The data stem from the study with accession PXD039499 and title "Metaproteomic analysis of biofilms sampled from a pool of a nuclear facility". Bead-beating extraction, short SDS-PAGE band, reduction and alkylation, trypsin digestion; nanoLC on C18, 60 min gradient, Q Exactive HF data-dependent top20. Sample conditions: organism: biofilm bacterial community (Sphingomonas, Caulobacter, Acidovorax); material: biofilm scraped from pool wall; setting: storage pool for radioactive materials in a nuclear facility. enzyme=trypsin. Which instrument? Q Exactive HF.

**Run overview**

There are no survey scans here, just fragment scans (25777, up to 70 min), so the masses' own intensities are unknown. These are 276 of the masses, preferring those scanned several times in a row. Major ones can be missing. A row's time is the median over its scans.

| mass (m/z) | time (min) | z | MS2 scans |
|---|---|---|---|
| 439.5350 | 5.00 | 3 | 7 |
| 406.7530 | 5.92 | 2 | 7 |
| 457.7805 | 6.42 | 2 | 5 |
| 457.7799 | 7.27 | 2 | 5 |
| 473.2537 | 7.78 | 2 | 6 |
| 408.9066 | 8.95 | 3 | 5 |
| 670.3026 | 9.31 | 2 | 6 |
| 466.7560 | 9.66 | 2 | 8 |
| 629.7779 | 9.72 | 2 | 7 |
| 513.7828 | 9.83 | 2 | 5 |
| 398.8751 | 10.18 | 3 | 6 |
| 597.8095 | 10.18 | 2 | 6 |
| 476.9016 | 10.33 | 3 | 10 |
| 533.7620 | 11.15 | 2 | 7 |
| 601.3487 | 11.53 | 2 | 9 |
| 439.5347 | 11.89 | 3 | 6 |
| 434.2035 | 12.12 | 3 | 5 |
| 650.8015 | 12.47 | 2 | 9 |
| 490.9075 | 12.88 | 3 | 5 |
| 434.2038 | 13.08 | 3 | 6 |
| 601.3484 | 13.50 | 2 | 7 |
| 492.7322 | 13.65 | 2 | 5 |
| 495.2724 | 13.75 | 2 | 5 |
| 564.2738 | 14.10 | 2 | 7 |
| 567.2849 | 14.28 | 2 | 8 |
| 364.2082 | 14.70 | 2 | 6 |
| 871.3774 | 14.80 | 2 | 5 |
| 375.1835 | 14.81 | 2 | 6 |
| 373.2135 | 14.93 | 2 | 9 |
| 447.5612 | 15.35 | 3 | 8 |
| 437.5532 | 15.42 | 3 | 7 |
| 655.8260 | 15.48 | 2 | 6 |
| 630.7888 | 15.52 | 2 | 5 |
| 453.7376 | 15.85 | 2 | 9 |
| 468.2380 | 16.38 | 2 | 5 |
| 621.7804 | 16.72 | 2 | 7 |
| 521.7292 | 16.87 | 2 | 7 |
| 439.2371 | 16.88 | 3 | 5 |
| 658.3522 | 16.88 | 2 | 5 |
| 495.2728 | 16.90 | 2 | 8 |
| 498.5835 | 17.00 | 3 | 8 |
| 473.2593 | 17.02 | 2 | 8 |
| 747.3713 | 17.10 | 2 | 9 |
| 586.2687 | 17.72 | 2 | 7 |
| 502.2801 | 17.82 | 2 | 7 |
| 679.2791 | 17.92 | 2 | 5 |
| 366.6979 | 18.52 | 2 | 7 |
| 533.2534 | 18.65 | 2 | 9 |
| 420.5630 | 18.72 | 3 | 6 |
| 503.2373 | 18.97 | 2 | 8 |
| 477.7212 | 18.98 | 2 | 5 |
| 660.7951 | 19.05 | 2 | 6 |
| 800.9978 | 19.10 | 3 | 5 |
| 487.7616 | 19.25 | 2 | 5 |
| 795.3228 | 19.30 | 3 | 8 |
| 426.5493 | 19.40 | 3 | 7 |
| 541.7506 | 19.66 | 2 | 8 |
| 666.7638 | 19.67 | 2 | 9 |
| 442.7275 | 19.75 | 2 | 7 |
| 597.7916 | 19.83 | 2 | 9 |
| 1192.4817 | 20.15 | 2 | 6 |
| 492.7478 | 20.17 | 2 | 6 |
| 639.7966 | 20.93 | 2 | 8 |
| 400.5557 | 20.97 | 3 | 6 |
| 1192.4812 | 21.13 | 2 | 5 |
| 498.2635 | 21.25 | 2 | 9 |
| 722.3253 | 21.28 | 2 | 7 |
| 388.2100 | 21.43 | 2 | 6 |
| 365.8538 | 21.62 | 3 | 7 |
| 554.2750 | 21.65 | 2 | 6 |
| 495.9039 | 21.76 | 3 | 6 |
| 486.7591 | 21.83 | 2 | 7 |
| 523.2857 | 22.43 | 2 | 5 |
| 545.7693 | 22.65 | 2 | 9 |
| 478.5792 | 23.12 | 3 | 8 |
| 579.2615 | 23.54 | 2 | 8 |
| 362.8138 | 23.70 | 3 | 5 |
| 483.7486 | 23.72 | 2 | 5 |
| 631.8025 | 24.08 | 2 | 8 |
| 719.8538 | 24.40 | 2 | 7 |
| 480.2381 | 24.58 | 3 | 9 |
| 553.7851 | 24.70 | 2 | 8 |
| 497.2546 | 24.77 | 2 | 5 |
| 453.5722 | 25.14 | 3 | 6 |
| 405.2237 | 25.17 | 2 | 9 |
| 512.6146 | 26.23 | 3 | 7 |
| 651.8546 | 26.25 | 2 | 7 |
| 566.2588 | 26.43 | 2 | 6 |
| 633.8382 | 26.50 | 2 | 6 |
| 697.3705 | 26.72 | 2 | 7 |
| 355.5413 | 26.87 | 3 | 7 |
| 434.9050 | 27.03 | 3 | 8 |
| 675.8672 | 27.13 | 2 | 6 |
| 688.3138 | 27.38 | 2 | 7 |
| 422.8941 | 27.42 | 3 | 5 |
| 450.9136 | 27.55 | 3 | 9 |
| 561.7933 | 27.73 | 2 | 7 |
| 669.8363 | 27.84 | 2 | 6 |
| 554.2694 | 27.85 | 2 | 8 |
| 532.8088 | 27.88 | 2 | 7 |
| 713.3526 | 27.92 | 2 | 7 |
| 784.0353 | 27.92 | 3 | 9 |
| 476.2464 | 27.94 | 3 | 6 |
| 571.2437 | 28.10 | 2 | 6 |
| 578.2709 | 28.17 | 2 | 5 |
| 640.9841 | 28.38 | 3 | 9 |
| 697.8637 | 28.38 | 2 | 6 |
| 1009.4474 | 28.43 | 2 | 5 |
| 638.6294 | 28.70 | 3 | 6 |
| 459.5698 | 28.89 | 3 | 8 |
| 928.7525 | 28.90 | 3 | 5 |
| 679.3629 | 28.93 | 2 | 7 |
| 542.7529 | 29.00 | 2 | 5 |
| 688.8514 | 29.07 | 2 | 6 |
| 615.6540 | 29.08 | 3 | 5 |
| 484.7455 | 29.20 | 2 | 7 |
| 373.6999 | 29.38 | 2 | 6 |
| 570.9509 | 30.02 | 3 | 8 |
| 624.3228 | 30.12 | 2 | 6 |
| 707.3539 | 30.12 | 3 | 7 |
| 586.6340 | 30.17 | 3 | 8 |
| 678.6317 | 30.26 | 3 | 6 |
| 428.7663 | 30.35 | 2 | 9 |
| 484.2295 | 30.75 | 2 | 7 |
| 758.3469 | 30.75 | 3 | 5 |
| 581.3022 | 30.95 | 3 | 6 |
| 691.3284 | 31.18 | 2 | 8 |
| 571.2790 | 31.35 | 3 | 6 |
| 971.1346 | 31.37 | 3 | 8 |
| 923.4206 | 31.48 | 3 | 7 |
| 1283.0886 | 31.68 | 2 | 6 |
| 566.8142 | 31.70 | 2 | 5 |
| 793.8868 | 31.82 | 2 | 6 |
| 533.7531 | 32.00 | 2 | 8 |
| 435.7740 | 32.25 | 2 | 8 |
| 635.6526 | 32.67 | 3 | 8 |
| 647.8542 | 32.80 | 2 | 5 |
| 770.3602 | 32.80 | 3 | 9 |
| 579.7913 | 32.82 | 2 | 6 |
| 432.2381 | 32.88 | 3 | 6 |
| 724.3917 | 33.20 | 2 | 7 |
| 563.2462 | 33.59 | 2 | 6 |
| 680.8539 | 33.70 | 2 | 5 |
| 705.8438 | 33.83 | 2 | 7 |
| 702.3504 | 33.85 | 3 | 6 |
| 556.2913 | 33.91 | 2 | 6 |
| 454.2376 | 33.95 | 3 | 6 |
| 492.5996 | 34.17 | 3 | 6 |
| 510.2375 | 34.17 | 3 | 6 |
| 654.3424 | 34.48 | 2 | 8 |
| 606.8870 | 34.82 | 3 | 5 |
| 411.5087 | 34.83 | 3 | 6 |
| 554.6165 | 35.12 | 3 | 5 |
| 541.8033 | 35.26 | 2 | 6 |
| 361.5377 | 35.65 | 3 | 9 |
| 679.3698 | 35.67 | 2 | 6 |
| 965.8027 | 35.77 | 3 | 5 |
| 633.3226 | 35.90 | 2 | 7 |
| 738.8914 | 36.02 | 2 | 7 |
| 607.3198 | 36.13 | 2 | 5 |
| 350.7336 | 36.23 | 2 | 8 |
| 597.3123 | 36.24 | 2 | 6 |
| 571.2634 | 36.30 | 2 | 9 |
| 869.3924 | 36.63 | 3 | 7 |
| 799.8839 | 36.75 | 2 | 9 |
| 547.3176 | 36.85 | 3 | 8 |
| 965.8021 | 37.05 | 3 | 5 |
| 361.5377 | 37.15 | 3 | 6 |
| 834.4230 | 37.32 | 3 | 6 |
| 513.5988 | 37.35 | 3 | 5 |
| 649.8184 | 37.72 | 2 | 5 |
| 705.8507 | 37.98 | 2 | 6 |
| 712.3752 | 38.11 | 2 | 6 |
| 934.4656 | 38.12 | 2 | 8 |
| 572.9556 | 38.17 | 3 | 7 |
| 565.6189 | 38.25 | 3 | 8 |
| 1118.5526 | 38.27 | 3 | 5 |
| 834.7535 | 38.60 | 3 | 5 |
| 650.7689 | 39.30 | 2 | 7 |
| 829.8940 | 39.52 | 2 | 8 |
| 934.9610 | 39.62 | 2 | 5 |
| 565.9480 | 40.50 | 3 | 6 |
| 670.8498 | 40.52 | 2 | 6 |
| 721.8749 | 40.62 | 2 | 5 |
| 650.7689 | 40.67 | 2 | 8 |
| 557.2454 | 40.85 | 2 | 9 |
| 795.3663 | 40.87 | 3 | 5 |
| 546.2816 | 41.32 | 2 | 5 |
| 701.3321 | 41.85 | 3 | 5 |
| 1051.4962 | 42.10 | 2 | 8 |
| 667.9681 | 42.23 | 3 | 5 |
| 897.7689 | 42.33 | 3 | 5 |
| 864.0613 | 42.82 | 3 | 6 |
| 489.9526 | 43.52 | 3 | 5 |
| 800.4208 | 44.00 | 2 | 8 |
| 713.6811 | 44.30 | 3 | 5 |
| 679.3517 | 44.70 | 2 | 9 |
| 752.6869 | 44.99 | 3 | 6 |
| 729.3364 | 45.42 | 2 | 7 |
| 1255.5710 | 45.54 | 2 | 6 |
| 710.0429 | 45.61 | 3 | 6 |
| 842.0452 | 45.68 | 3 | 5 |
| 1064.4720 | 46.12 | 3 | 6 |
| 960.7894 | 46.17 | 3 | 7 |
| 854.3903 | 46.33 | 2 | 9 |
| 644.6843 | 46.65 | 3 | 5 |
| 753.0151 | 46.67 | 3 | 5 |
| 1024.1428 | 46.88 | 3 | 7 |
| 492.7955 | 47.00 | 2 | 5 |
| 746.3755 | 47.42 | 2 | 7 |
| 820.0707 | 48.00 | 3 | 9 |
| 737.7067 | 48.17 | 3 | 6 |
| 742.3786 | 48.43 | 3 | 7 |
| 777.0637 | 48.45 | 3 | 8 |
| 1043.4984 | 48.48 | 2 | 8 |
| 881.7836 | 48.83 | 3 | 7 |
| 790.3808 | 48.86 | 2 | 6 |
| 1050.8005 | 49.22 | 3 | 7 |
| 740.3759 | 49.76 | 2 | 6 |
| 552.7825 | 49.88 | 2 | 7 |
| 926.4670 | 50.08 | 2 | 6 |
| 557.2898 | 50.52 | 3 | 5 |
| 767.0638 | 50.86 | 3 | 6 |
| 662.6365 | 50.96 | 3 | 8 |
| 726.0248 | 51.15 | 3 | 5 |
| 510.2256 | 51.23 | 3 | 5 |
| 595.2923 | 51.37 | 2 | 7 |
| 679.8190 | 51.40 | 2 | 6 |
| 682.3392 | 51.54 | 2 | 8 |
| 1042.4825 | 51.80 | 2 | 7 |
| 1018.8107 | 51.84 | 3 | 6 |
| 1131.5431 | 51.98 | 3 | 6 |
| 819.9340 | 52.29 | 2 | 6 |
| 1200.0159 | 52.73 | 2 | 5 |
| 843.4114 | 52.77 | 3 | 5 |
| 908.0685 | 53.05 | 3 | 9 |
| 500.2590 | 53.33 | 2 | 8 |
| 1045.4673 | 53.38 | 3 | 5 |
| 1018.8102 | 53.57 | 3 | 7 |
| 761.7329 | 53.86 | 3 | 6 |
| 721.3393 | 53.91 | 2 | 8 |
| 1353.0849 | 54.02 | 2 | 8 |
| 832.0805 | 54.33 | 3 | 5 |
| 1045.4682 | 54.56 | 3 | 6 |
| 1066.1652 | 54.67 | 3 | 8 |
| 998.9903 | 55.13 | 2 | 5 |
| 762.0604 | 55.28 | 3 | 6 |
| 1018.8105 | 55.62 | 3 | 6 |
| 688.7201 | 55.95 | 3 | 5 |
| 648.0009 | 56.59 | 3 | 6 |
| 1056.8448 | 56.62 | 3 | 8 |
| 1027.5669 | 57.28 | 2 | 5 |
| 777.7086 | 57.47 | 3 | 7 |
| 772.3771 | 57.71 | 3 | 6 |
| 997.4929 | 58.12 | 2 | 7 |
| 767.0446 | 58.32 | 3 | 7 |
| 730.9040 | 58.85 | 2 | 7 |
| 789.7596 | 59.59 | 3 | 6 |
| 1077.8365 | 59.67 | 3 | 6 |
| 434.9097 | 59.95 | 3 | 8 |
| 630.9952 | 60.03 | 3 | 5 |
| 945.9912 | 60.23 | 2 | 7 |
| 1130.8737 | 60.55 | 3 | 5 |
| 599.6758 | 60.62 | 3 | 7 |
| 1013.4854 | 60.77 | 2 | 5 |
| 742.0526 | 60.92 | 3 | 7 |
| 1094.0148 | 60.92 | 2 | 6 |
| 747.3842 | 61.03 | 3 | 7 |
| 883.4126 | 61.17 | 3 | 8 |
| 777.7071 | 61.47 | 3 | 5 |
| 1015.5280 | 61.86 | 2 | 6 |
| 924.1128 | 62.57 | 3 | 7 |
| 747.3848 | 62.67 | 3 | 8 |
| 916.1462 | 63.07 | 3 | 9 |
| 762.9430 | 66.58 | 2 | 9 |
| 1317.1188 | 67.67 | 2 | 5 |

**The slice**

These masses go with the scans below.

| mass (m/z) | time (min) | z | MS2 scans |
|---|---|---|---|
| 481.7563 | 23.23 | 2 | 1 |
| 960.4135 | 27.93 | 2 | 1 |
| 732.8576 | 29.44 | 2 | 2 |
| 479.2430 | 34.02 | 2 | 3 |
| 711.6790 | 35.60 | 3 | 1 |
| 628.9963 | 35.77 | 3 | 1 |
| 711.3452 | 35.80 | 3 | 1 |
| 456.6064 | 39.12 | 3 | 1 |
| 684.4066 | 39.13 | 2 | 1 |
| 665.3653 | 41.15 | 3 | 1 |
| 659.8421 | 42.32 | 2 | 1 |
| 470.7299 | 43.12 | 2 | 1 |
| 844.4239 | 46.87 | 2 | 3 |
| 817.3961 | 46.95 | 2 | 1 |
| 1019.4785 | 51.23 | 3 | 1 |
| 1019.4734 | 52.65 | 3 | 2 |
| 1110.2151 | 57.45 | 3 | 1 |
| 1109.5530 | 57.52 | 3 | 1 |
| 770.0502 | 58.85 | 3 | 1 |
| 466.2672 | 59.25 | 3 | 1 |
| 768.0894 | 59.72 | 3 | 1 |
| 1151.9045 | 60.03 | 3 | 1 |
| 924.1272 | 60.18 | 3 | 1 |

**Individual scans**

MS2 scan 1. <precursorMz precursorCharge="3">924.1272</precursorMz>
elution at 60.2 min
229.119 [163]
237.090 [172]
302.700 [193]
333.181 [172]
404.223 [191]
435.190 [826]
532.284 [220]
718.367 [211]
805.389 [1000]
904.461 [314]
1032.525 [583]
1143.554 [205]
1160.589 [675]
Identified fragments:
404.223 → y4+
532.284 → y5+ +Q
718.367 → y6+ +W
805.389 → y7+ +S
904.461 → y8+ +V
1032.525 → y9+ +Q
1160.589 → y10+ +Q
229.119 → b2+ +ID
1143.554 → y10-NH3+
Top hit: IDFLNNYGLSLSSSVQQVSWQATGR 90%

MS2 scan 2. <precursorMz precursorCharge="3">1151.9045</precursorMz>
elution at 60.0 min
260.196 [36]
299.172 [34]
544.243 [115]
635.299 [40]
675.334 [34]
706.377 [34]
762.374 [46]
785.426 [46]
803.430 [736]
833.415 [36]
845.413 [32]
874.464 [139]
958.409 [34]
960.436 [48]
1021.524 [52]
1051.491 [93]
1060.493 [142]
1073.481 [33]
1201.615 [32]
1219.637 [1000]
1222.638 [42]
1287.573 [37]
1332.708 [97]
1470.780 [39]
Identified fragments:
260.196 → y2+ +IK
706.377 → y6+
803.430 → y7+ +P
874.464 → y8+ +A
1021.524 → y9+ +F
1219.637 → y11+ +PT
1332.708 → y12+ +I
958.409 → b8+
1287.573 → b11+ +DLT
1060.493 → b20++
785.426 → y7-H2O+
1201.615 → y11-H2O+
1051.491 → b20-H2O++
299.172 → internal LNA
544.243 → internal PPAYD
Top hit: ETAYSKYDDLTASGATFLNAIPTFAPPAYDIK selected as M+2 90%

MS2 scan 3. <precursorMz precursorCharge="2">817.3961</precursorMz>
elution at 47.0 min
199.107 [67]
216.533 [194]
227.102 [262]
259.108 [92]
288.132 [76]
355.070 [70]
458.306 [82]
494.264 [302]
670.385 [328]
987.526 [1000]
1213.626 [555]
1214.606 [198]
Identified fragments:
458.306 → y4+
670.385 → y6+ +PD
987.526 → y9+ +PGY
494.264 → y9++
1213.626 → y11+ +PE
259.108 → b2-H2O+
199.107 → internal PE-CO
227.102 → internal PE
Top hit: EFGSPEPGYPDVAIR 90%

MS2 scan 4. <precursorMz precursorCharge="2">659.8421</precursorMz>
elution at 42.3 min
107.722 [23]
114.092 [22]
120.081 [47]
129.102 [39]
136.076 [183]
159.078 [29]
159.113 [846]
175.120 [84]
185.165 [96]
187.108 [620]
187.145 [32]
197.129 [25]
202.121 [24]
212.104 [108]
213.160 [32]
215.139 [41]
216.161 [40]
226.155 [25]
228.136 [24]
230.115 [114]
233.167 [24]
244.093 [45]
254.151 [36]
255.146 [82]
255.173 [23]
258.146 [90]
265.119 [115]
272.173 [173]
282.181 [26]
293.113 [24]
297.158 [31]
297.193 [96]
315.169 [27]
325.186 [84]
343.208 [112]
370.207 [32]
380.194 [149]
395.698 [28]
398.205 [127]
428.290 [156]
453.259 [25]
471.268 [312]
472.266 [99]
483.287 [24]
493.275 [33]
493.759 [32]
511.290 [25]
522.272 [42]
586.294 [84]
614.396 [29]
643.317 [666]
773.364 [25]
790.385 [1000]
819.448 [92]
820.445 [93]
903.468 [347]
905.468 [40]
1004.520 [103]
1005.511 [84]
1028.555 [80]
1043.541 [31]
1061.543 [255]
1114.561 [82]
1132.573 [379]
Identified fragments:
175.120 → y1+ +R
272.173 → y2+ +P
343.208 → y3+ +A
471.268 → y4+ +Q
586.294 → y5+ +D
643.317 → y6+ +G
790.385 → y7+ +F
395.698 → y7++
903.468 → y8+ +L
1004.520 → y9+ +T
1061.543 → y10+ +G
1132.573 → y11+ +A
187.108 → b2+ +SV
258.146 → b3+ +A
315.169 → b4+ +G
255.146 → y2-NH3+
453.259 → y4-H2O+
773.364 → y7-NH3+
493.759 → y9-H2O++
1043.541 → y10-H2O+
522.272 → y10-H2O++
1114.561 → y11-H2O+
297.158 → b4-H2O+
398.205 → b5-H2O+
511.290 → b6-H2O+
159.113 → a2+
159.078 → internal GT
187.145 → internal TL-CO
197.129 → internal TL-H2O
212.104 → internal AGT-H2O
215.139 → internal TL
228.136 → internal VAG
230.115 → internal AGT
244.093 → internal DQ
120.081 → immonium F
Top hit: SVAGTLFGDQAPR 99%

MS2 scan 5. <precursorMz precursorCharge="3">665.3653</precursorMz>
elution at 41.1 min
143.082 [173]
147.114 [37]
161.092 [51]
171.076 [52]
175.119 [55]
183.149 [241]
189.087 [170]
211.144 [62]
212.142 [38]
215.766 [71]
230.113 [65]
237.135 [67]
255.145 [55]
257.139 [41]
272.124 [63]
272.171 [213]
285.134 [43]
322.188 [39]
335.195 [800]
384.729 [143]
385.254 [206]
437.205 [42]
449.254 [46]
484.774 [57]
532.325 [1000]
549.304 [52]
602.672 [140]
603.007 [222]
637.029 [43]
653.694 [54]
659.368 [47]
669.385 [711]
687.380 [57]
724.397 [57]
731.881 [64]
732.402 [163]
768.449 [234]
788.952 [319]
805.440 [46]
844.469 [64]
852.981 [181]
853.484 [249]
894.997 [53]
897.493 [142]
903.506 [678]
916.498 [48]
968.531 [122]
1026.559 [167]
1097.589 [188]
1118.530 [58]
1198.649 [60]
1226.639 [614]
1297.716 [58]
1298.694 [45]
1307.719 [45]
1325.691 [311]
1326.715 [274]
Identified fragments:
175.119 → y1+ +R
272.171 → y2+ +P
385.254 → y3+ +L
532.325 → y4+ +F
669.385 → y5+ +H
335.195 → y5++
768.449 → y6+ +V
384.729 → y6++
897.493 → y7+ +E
968.531 → y8+ +A
484.774 → y8++
1307.719 → y11+ +PIE
732.402 → y12++ +R
788.952 → y13++ +I
852.981 → y14++ +Q
903.506 → y15++ +T
602.672 → y15+++
189.087 → b2+ +ST
687.380 → b6+
1026.559 → b9+ +PIE
1097.589 → b10+ +A
549.304 → b10++
1226.639 → b11+ +E
1325.691 → b12+ +V
731.881 → b13++ +H
255.145 → y2-NH3+
844.469 → y14-NH3++
894.997 → y15-NH3++
171.076 → b2-H2O+
272.124 → b3-H2O+
161.092 → a2+
1198.649 → a11+
1297.716 → a12+
659.368 → parent-H2O+++
183.149 → internal PI-CO
211.144 → internal PI
230.113 → internal TQ
237.135 → internal VH
257.139 → internal HF-CO
285.134 → internal HF
603.007 → y15+++ 13C
853.484 → y14++ 13C
Top hit: STTQIRPIEAEVHFLPR 99%

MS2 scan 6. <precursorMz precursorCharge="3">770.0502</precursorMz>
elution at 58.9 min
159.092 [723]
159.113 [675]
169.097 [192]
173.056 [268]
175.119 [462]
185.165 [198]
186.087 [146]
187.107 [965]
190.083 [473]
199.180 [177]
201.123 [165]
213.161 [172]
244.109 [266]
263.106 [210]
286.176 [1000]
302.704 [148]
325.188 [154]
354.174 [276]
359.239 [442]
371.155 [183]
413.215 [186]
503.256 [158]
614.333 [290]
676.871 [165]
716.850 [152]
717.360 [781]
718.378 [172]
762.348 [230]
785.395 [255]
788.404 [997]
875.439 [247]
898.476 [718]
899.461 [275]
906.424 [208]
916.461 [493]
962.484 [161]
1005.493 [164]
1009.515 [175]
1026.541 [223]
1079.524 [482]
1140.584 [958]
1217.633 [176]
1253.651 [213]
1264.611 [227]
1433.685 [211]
Identified fragments:
175.119 → y1+ +R
359.239 → y3+ +AL
717.360 → y6+ +GWD
788.404 → y7+ +A
916.461 → y8+ +Q
1079.524 → y9+ +Y
1264.611 → y11+ +GQ
716.850 → y13++ +PA
244.109 → b2+ +WG
762.348 → b7+
875.439 → b8+ +I
354.174 → internal PAGQ
159.092 → immonium W
Top hit: WGVFSGQIPAGQYQAGWDALR selected as M+1 99%

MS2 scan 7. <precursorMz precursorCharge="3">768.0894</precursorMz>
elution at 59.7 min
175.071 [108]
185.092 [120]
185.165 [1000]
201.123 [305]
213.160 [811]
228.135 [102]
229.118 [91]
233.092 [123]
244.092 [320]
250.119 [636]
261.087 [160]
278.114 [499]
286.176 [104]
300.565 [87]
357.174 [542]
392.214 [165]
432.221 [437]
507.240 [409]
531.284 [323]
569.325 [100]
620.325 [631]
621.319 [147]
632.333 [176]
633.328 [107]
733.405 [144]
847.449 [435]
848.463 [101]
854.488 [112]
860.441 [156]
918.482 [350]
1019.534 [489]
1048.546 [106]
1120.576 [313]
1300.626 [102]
Identified fragments:
392.214 → y4+
507.240 → y5+ +D
620.325 → y6+ +I
733.405 → y7+ +I
847.449 → y8+ +N
918.482 → y9+ +A
1019.534 → y10+ +T
1120.576 → y11+ +T
213.160 → b2+ +LV
569.325 → b5+ +LDQ
854.488 → b8+ +ITA
185.165 → a2+
201.123 → internal LD-CO
228.135 → internal LN
229.118 → internal LD
244.092 → internal DQ
286.176 → internal ITA
357.174 → internal LDQ
Top hit: LVLDQITALNTTTANIIDSTGK 99%

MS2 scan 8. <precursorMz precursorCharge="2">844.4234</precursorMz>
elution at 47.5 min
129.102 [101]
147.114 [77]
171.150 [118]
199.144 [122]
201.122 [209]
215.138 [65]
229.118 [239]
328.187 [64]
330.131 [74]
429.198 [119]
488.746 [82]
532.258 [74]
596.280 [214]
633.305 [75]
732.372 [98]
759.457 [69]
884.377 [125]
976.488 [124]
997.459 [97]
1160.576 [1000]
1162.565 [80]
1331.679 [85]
Identified fragments:
532.258 → y4+
633.305 → y5+ +T
732.372 → y6+ +V
976.488 → y8+ +PF
488.746 → y8++
1160.576 → y10+ +PS
199.144 → b2+ +VV
328.187 → b3+ +E
171.150 → a2+
201.122 → internal VT
229.118 → internal VE
330.131 → internal EEA
429.198 → internal VEEA
Top hit: VVEEAPSPFVTPEMR 99%

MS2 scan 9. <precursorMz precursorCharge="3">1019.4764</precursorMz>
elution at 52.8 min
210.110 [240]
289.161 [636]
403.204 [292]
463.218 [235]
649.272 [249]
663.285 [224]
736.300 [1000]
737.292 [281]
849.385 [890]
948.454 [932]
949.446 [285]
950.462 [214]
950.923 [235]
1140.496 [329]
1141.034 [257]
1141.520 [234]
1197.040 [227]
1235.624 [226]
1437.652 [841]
Identified fragments:
289.161 → y2+ +NR
403.204 → y3+ +N
649.272 → y5+ +MD
736.300 → y6+ +S
849.385 → y7+ +L
948.454 → y8+ +V
1437.652 → y13+
Top hit: ALYEAELSQMQQQVSDTSVVLSMDNNR 90%

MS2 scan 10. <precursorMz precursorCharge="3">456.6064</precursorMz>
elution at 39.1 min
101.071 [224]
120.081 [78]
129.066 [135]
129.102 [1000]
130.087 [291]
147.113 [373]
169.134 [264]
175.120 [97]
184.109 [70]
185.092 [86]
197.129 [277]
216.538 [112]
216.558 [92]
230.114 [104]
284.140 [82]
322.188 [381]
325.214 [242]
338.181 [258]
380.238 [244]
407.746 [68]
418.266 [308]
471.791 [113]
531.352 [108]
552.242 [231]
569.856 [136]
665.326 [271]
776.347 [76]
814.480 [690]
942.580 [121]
Identified fragments:
147.113 → y1+ +K
418.266 → y4+ +SAI
531.352 → y5+ +L
814.480 → y7+ +PW
407.746 → y7++
942.580 → y8+ +K
471.791 → y8++
569.856 → y10++ +PV
380.238 → y10+++
129.066 → b2+ +GA
230.114 → b3+ +T
129.102 → y1-H2O+
130.087 → y1-NH3+
101.071 → a2+
169.134 → internal PV-CO
197.129 → internal PV
284.140 → internal PW
Top hit: GATPVKPWLSAIK 99%

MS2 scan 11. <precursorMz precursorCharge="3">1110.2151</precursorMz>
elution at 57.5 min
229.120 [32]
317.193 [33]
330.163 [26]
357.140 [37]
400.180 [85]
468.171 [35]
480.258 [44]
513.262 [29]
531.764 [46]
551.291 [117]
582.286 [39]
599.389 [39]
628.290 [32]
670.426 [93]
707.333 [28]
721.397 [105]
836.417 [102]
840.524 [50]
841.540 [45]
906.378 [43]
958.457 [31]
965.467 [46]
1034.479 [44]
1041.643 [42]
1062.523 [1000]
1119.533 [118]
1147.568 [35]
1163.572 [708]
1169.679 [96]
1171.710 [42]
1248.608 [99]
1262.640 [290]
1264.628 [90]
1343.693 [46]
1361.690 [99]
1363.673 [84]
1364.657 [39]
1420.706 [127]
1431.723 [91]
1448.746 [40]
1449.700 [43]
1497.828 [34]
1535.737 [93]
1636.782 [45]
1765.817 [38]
Identified fragments:
317.193 → y3+ +AAR
480.258 → y4+ +Y
551.291 → y5+ +A
721.397 → y7+ +AV
836.417 → y8+ +D
965.467 → y9+ +E
1062.523 → y10+ +P
531.764 → y10++
1163.572 → y11+ +T
582.286 → y11++
1262.640 → y12+ +V
1363.673 → y13+ +T
1420.706 → y14+ +G
1535.737 → y15+ +D
1636.782 → y16+ +T
1765.817 → y17+ +E
400.180 → b4+
513.262 → b5+ +L
628.290 → b6+ +D
906.378 → b8+ +YD
1034.479 → b9+ +K
1147.568 → b10+ +L
1248.608 → b11+ +T
1361.690 → b12+ +L
1448.746 → b13+ +S
1343.693 → b12-H2O+
1431.723 → b13-NH3+
330.163 → internal SIE
Top hit: VGQDLDYDKLTLSIETDGTVTPEDAVAYAAR selected as M+2 99%

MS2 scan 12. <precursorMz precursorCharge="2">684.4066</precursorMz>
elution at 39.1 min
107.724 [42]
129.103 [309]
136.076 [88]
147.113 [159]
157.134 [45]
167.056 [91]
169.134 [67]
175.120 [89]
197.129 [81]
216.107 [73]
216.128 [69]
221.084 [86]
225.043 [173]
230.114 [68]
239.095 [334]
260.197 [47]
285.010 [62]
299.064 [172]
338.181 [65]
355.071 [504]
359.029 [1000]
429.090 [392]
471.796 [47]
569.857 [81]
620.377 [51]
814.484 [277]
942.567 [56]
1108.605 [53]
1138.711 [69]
Same neutral mass as scan 10, in a different charge state and at about the same time. Shared peaks include scan 10's b3+, y1+, y7+, y8+, y8++ and y10++.
Identified fragments:
147.113 → y1+ +K
260.197 → y2+ +I
814.484 → y7+
942.567 → y8+ +K
471.796 → y8++
1138.711 → y10+ +PV
569.857 → y10++
620.377 → y11++ +T
230.114 → b3+ +GAT
1108.605 → b11+
129.103 → y1-H2O+
Top hit: GATPVKPWLSAIK 99%

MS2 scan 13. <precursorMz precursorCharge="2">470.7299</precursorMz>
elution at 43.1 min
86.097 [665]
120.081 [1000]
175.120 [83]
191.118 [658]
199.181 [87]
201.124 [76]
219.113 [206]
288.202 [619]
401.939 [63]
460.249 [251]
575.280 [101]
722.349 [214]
Identified fragments:
175.120 → y1+ +R
288.202 → y2+ +I
460.249 → y4+ +GD
575.280 → y5+ +D
722.349 → y6+ +F
219.113 → b2+ +AF
191.118 → a2+
86.097 → immonium L/I
120.081 → immonium F
Top hit: AFFDGDIR 99%

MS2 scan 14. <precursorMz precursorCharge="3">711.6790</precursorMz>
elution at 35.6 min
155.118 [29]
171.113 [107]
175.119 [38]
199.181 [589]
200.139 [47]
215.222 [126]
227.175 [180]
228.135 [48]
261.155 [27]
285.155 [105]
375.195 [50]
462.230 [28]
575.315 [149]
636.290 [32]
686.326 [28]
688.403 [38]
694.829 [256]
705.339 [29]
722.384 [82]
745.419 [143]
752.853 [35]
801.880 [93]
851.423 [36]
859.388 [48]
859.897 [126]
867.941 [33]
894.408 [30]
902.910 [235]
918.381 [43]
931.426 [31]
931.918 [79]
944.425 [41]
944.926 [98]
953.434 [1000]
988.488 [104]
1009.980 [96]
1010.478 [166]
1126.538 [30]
Identified fragments:
175.119 → y1+ +R
462.230 → y4+ +TGE
575.315 → y5+ +L
722.384 → y6+ +F
851.423 → y7+ +E
988.488 → y8+ +H
694.829 → y11++ +ERD
801.880 → y13++ +VD
859.388 → y14++ +D
902.910 → y15++ +S
953.434 → y16++ +T
1009.980 → y17++ +I
227.175 → b2+ +LI
944.425 → y16-H2O++
944.926 → y16-NH3++
1126.538 → b10-H2O+
199.181 → a2+
705.339 → parent-H2O+++
859.897 → y14++ 13C
1010.478 → y17++ 13C
Top hit: LITSDVDERDHEFLTGER selected as M+1 99%

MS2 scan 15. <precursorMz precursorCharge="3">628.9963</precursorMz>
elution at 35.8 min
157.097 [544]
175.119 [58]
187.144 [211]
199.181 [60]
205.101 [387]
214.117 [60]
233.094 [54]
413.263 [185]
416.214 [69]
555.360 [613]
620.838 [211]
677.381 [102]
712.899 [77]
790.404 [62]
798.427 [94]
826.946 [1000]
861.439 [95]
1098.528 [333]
Identified fragments:
175.119 → y1+ +R
555.360 → y5+
620.838 → y11++
677.381 → y12++ +I
712.899 → y13++ +A
798.427 → y15++ +GN
826.946 → y16++ +G
233.094 → b2+ +TM
205.101 → a2+
Top hit: TMGGNAITQANRDPLLGR 90%

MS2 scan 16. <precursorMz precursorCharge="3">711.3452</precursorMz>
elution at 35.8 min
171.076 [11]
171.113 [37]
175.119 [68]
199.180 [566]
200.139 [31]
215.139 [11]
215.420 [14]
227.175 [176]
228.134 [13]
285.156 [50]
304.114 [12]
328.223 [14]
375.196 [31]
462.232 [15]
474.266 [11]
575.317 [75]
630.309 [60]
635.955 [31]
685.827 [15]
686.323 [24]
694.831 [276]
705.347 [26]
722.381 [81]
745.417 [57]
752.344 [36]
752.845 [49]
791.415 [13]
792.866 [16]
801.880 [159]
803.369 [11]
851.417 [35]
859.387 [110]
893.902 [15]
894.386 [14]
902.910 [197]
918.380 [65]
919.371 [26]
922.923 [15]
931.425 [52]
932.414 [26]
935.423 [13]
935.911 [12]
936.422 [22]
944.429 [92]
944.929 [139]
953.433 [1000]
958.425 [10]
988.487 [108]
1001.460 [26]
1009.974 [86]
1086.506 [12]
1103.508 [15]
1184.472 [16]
Identified fragments:
175.119 → y1+ +R
462.232 → y4+ +TGE
575.317 → y5+ +L
722.381 → y6+ +F
851.417 → y7+ +E
988.487 → y8+ +H
1103.508 → y9+ +D
630.309 → y10++ +R
694.831 → y11++ +E
752.344 → y12++ +D
801.880 → y13++ +V
859.387 → y14++ +D
902.910 → y15++ +S
953.433 → y16++ +T
635.955 → y16+++
1009.974 → y17++ +I
227.175 → b2+ +LI
328.223 → b3+ +T
685.827 → y11-H2O++
686.323 → y11-NH3++
792.866 → y13-H2O++
893.902 → y15-H2O++
894.386 → y15-NH3++
944.429 → y16-H2O++
1001.460 → y17-NH3++
199.180 → a2+
705.347 → parent-H2O+++
215.139 → internal IT
304.114 → internal TSD
752.845 → y12++ 13C
944.929 → y16-H2O++ 13C
Top hit: LITSDVDERDHEFLTGER 99%

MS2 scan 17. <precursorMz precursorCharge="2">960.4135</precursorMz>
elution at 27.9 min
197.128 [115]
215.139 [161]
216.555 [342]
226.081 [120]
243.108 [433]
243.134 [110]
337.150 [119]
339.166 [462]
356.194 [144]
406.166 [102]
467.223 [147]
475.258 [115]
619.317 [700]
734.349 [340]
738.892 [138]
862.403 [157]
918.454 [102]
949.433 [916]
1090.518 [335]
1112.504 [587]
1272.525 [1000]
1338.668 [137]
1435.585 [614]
Identified fragments:
475.258 → y4+
619.317 → y6+ +GS
734.349 → y7+ +D
862.403 → y8+ +Q
949.433 → y9+ +S
1112.504 → y10+ +Y
1272.525 → y11+ +C(cam)
1435.585 → y12+ +Y
243.134 → b2+ +EL
339.166 → b3-H2O+
467.223 → b4-H2O+
215.139 → a2+
243.108 → internal NQ
356.194 → internal LNQ
Top hit: ELNQYC(cam)YSQDGSSNVR 99%

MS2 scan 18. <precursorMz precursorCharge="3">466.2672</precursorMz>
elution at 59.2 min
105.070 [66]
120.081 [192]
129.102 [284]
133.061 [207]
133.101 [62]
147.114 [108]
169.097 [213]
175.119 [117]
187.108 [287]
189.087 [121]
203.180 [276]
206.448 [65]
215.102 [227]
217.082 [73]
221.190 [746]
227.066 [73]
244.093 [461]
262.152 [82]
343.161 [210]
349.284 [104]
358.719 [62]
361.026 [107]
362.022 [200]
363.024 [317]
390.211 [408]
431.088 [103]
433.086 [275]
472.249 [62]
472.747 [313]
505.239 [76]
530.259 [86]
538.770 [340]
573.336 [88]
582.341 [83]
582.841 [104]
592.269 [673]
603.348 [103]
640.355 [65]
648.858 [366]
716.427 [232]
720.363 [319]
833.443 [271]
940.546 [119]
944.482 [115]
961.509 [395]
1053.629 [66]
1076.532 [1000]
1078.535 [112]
Identified fragments: none made
Top hit: no peptide assigned

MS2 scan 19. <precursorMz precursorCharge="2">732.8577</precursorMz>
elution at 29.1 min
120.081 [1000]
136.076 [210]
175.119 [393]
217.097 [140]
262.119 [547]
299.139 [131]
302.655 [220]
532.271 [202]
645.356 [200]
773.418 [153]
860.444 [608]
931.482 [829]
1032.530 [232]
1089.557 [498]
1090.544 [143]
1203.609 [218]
Identified fragments:
175.119 → y1+ +R
532.271 → y4+ +EVE
645.356 → y5+ +L
773.418 → y6+ +Q
860.444 → y7+ +S
931.482 → y8+ +A
1032.530 → y9+ +T
1089.557 → y10+ +G
1203.609 → y11+ +N
262.119 → b2+ +FN
120.081 → immonium F
Top hit: FNNGTASQLEVER 99%

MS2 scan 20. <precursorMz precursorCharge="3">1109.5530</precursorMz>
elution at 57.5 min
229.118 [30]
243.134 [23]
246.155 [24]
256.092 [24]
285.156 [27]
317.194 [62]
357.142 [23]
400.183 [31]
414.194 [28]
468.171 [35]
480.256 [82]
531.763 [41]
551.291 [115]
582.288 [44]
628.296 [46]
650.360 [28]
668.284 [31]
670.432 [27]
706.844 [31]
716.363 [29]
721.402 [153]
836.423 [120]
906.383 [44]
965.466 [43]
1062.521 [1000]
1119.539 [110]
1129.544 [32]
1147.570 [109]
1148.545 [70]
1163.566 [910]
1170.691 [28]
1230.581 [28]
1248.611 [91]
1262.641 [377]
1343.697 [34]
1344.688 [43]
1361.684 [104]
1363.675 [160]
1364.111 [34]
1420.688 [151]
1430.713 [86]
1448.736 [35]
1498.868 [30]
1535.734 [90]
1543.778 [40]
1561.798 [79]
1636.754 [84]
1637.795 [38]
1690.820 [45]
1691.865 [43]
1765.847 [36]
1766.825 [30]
Identified fragments:
246.155 → y2+ +AR
317.194 → y3+ +A
480.256 → y4+ +Y
551.291 → y5+ +A
650.360 → y6+ +V
721.402 → y7+ +A
836.423 → y8+ +D
965.466 → y9+ +E
1062.521 → y10+ +P
531.763 → y10++
1163.566 → y11+ +T
582.288 → y11++
1262.641 → y12+ +V
1363.675 → y13+ +T
1420.688 → y14+ +G
1535.734 → y15+ +D
1636.754 → y16+ +T
1765.847 → y17+ +E
285.156 → b3+ +VGQ
400.183 → b4+ +D
628.296 → b6+ +LD
906.383 → b8+ +YD
1147.570 → b10+ +KL
1248.611 → b11+ +T
1361.684 → b12+ +L
1448.736 → b13+ +S
1561.798 → b14+ +I
1690.820 → b15+ +E
1129.544 → b10-H2O+
1230.581 → b11-H2O+
1343.697 → b12-H2O+
1344.688 → b12-NH3+
1430.713 → b13-H2O+
716.363 → b13-NH3++
1543.778 → b14-H2O+
229.118 → internal DL
243.134 → internal IE
Top hit: VGQDLDYDKLTLSIETDGTVTPEDAVAYAAR 99%

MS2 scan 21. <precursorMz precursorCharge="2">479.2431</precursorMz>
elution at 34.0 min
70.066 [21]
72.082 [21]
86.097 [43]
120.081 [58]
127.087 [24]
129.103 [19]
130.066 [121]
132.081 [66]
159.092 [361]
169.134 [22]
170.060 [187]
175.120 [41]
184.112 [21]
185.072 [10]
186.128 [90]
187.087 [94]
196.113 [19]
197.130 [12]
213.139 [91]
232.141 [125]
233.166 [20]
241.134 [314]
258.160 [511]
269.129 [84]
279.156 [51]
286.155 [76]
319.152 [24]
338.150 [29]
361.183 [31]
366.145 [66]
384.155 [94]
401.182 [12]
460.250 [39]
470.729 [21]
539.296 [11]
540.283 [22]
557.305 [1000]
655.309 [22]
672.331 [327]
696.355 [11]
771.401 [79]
Identified fragments:
175.120 → y1+ +R
232.141 → y2+ +G
361.183 → y3+ +E
460.250 → y4+ +V
557.305 → y5+ +P
279.156 → y5++
672.331 → y6+ +D
771.401 → y7+ +V
286.155 → b2+ +WV
401.182 → b3+ +D
539.296 → y5-H2O+
540.283 → y5-NH3+
655.309 → y6-NH3+
258.160 → a2+
470.729 → parent-NH3++
169.134 → internal PV-CO
197.130 → internal PV
70.066 → immonium P
72.082 → immonium V
159.092 → immonium W
Top hit: WVDPVEGR 99%

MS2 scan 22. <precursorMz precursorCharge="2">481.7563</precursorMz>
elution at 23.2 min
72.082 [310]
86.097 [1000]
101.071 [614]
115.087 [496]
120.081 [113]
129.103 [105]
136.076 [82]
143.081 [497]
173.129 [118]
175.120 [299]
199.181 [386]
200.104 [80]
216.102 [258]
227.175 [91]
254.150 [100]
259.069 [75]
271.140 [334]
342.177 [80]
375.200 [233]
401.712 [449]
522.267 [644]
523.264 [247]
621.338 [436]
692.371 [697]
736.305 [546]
Identified fragments:
175.120 → y1+ +R
375.200 → y3+ +AE
522.267 → y4+ +F
621.338 → y5+ +V
692.371 → y6+ +A
143.081 → b2+ +AA
271.140 → b3+ +Q
342.177 → b4+ +A
401.712 → y7-H2O++
115.087 → a2+
200.104 → internal AQ
72.082 → immonium V
101.071 → immonium Q
120.081 → immonium F
Top hit: AAQAVFAER 99%

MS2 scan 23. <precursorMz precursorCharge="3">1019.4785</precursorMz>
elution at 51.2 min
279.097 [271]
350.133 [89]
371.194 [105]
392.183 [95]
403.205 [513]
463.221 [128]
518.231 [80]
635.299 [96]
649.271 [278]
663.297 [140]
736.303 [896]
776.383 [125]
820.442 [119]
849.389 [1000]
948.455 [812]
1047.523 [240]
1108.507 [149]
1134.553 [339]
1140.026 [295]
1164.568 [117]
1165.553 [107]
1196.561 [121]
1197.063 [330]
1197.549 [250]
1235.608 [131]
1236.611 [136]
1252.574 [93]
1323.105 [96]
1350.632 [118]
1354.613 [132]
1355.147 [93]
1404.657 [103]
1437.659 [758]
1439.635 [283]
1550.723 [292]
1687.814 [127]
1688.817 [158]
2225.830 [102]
The same precursor as scan 9, but 2 min earlier. Shared peaks include scan 9's y3+, y5+, y6+, y7+, y8+ and y13+.
Identified fragments:
403.205 → y3+ +NNR
518.231 → y4+ +D
649.271 → y5+ +M
736.303 → y6+ +S
849.389 → y7+ +L
948.455 → y8+ +V
1047.523 → y9+ +V
1134.553 → y10+ +S
1235.608 → y11+ +T
1350.632 → y12+ +D
1437.659 → y13+ +S
1236.611 → y11+ 13C
Top hit: ALYEAELSQMQQQVSDTSVVLSMDNNR 90%

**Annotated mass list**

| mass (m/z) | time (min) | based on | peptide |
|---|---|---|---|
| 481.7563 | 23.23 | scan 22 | AAQAVFAER |
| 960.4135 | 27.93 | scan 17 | ELNQYC(cam)YSQDGSSNVR |
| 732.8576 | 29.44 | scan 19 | FNNGTASQLEVER |
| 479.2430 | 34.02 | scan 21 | WVDPVEGR |
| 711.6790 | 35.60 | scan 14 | LITSDVDERDHEFLTGER selected as M+1 |
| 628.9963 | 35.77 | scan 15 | TMGGNAITQANRDPLLGR |
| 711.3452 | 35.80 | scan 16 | LITSDVDERDHEFLTGER |
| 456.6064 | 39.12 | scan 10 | GATPVKPWLSAIK |
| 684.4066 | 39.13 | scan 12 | GATPVKPWLSAIK |
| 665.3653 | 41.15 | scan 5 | STTQIRPIEAEVHFLPR |
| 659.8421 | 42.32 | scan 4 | SVAGTLFGDQAPR |
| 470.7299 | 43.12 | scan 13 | AFFDGDIR |
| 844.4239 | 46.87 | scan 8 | VVEEAPSPFVTPEMR |
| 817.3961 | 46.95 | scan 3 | EFGSPEPGYPDVAIR |
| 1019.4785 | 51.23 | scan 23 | ALYEAELSQMQQQVSDTSVVLSMDNNR |
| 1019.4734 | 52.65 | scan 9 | ALYEAELSQMQQQVSDTSVVLSMDNNR |
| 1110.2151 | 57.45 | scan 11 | VGQDLDYDKLTLSIETDGTVTPEDAVAYAAR selected as M+2 |
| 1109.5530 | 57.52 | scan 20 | VGQDLDYDKLTLSIETDGTVTPEDAVAYAAR |
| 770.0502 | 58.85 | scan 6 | WGVFSGQIPAGQYQAGWDALR selected as M+1 |
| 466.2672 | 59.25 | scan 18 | no label |
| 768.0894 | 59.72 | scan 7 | LVLDQITALNTTTANIIDSTGK |
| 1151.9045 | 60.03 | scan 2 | ETAYSKYDDLTASGATFLNAIPTFAPPAYDIK selected as M+2 |
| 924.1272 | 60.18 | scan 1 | IDFLNNYGLSLSSSVQQVSWQATGR |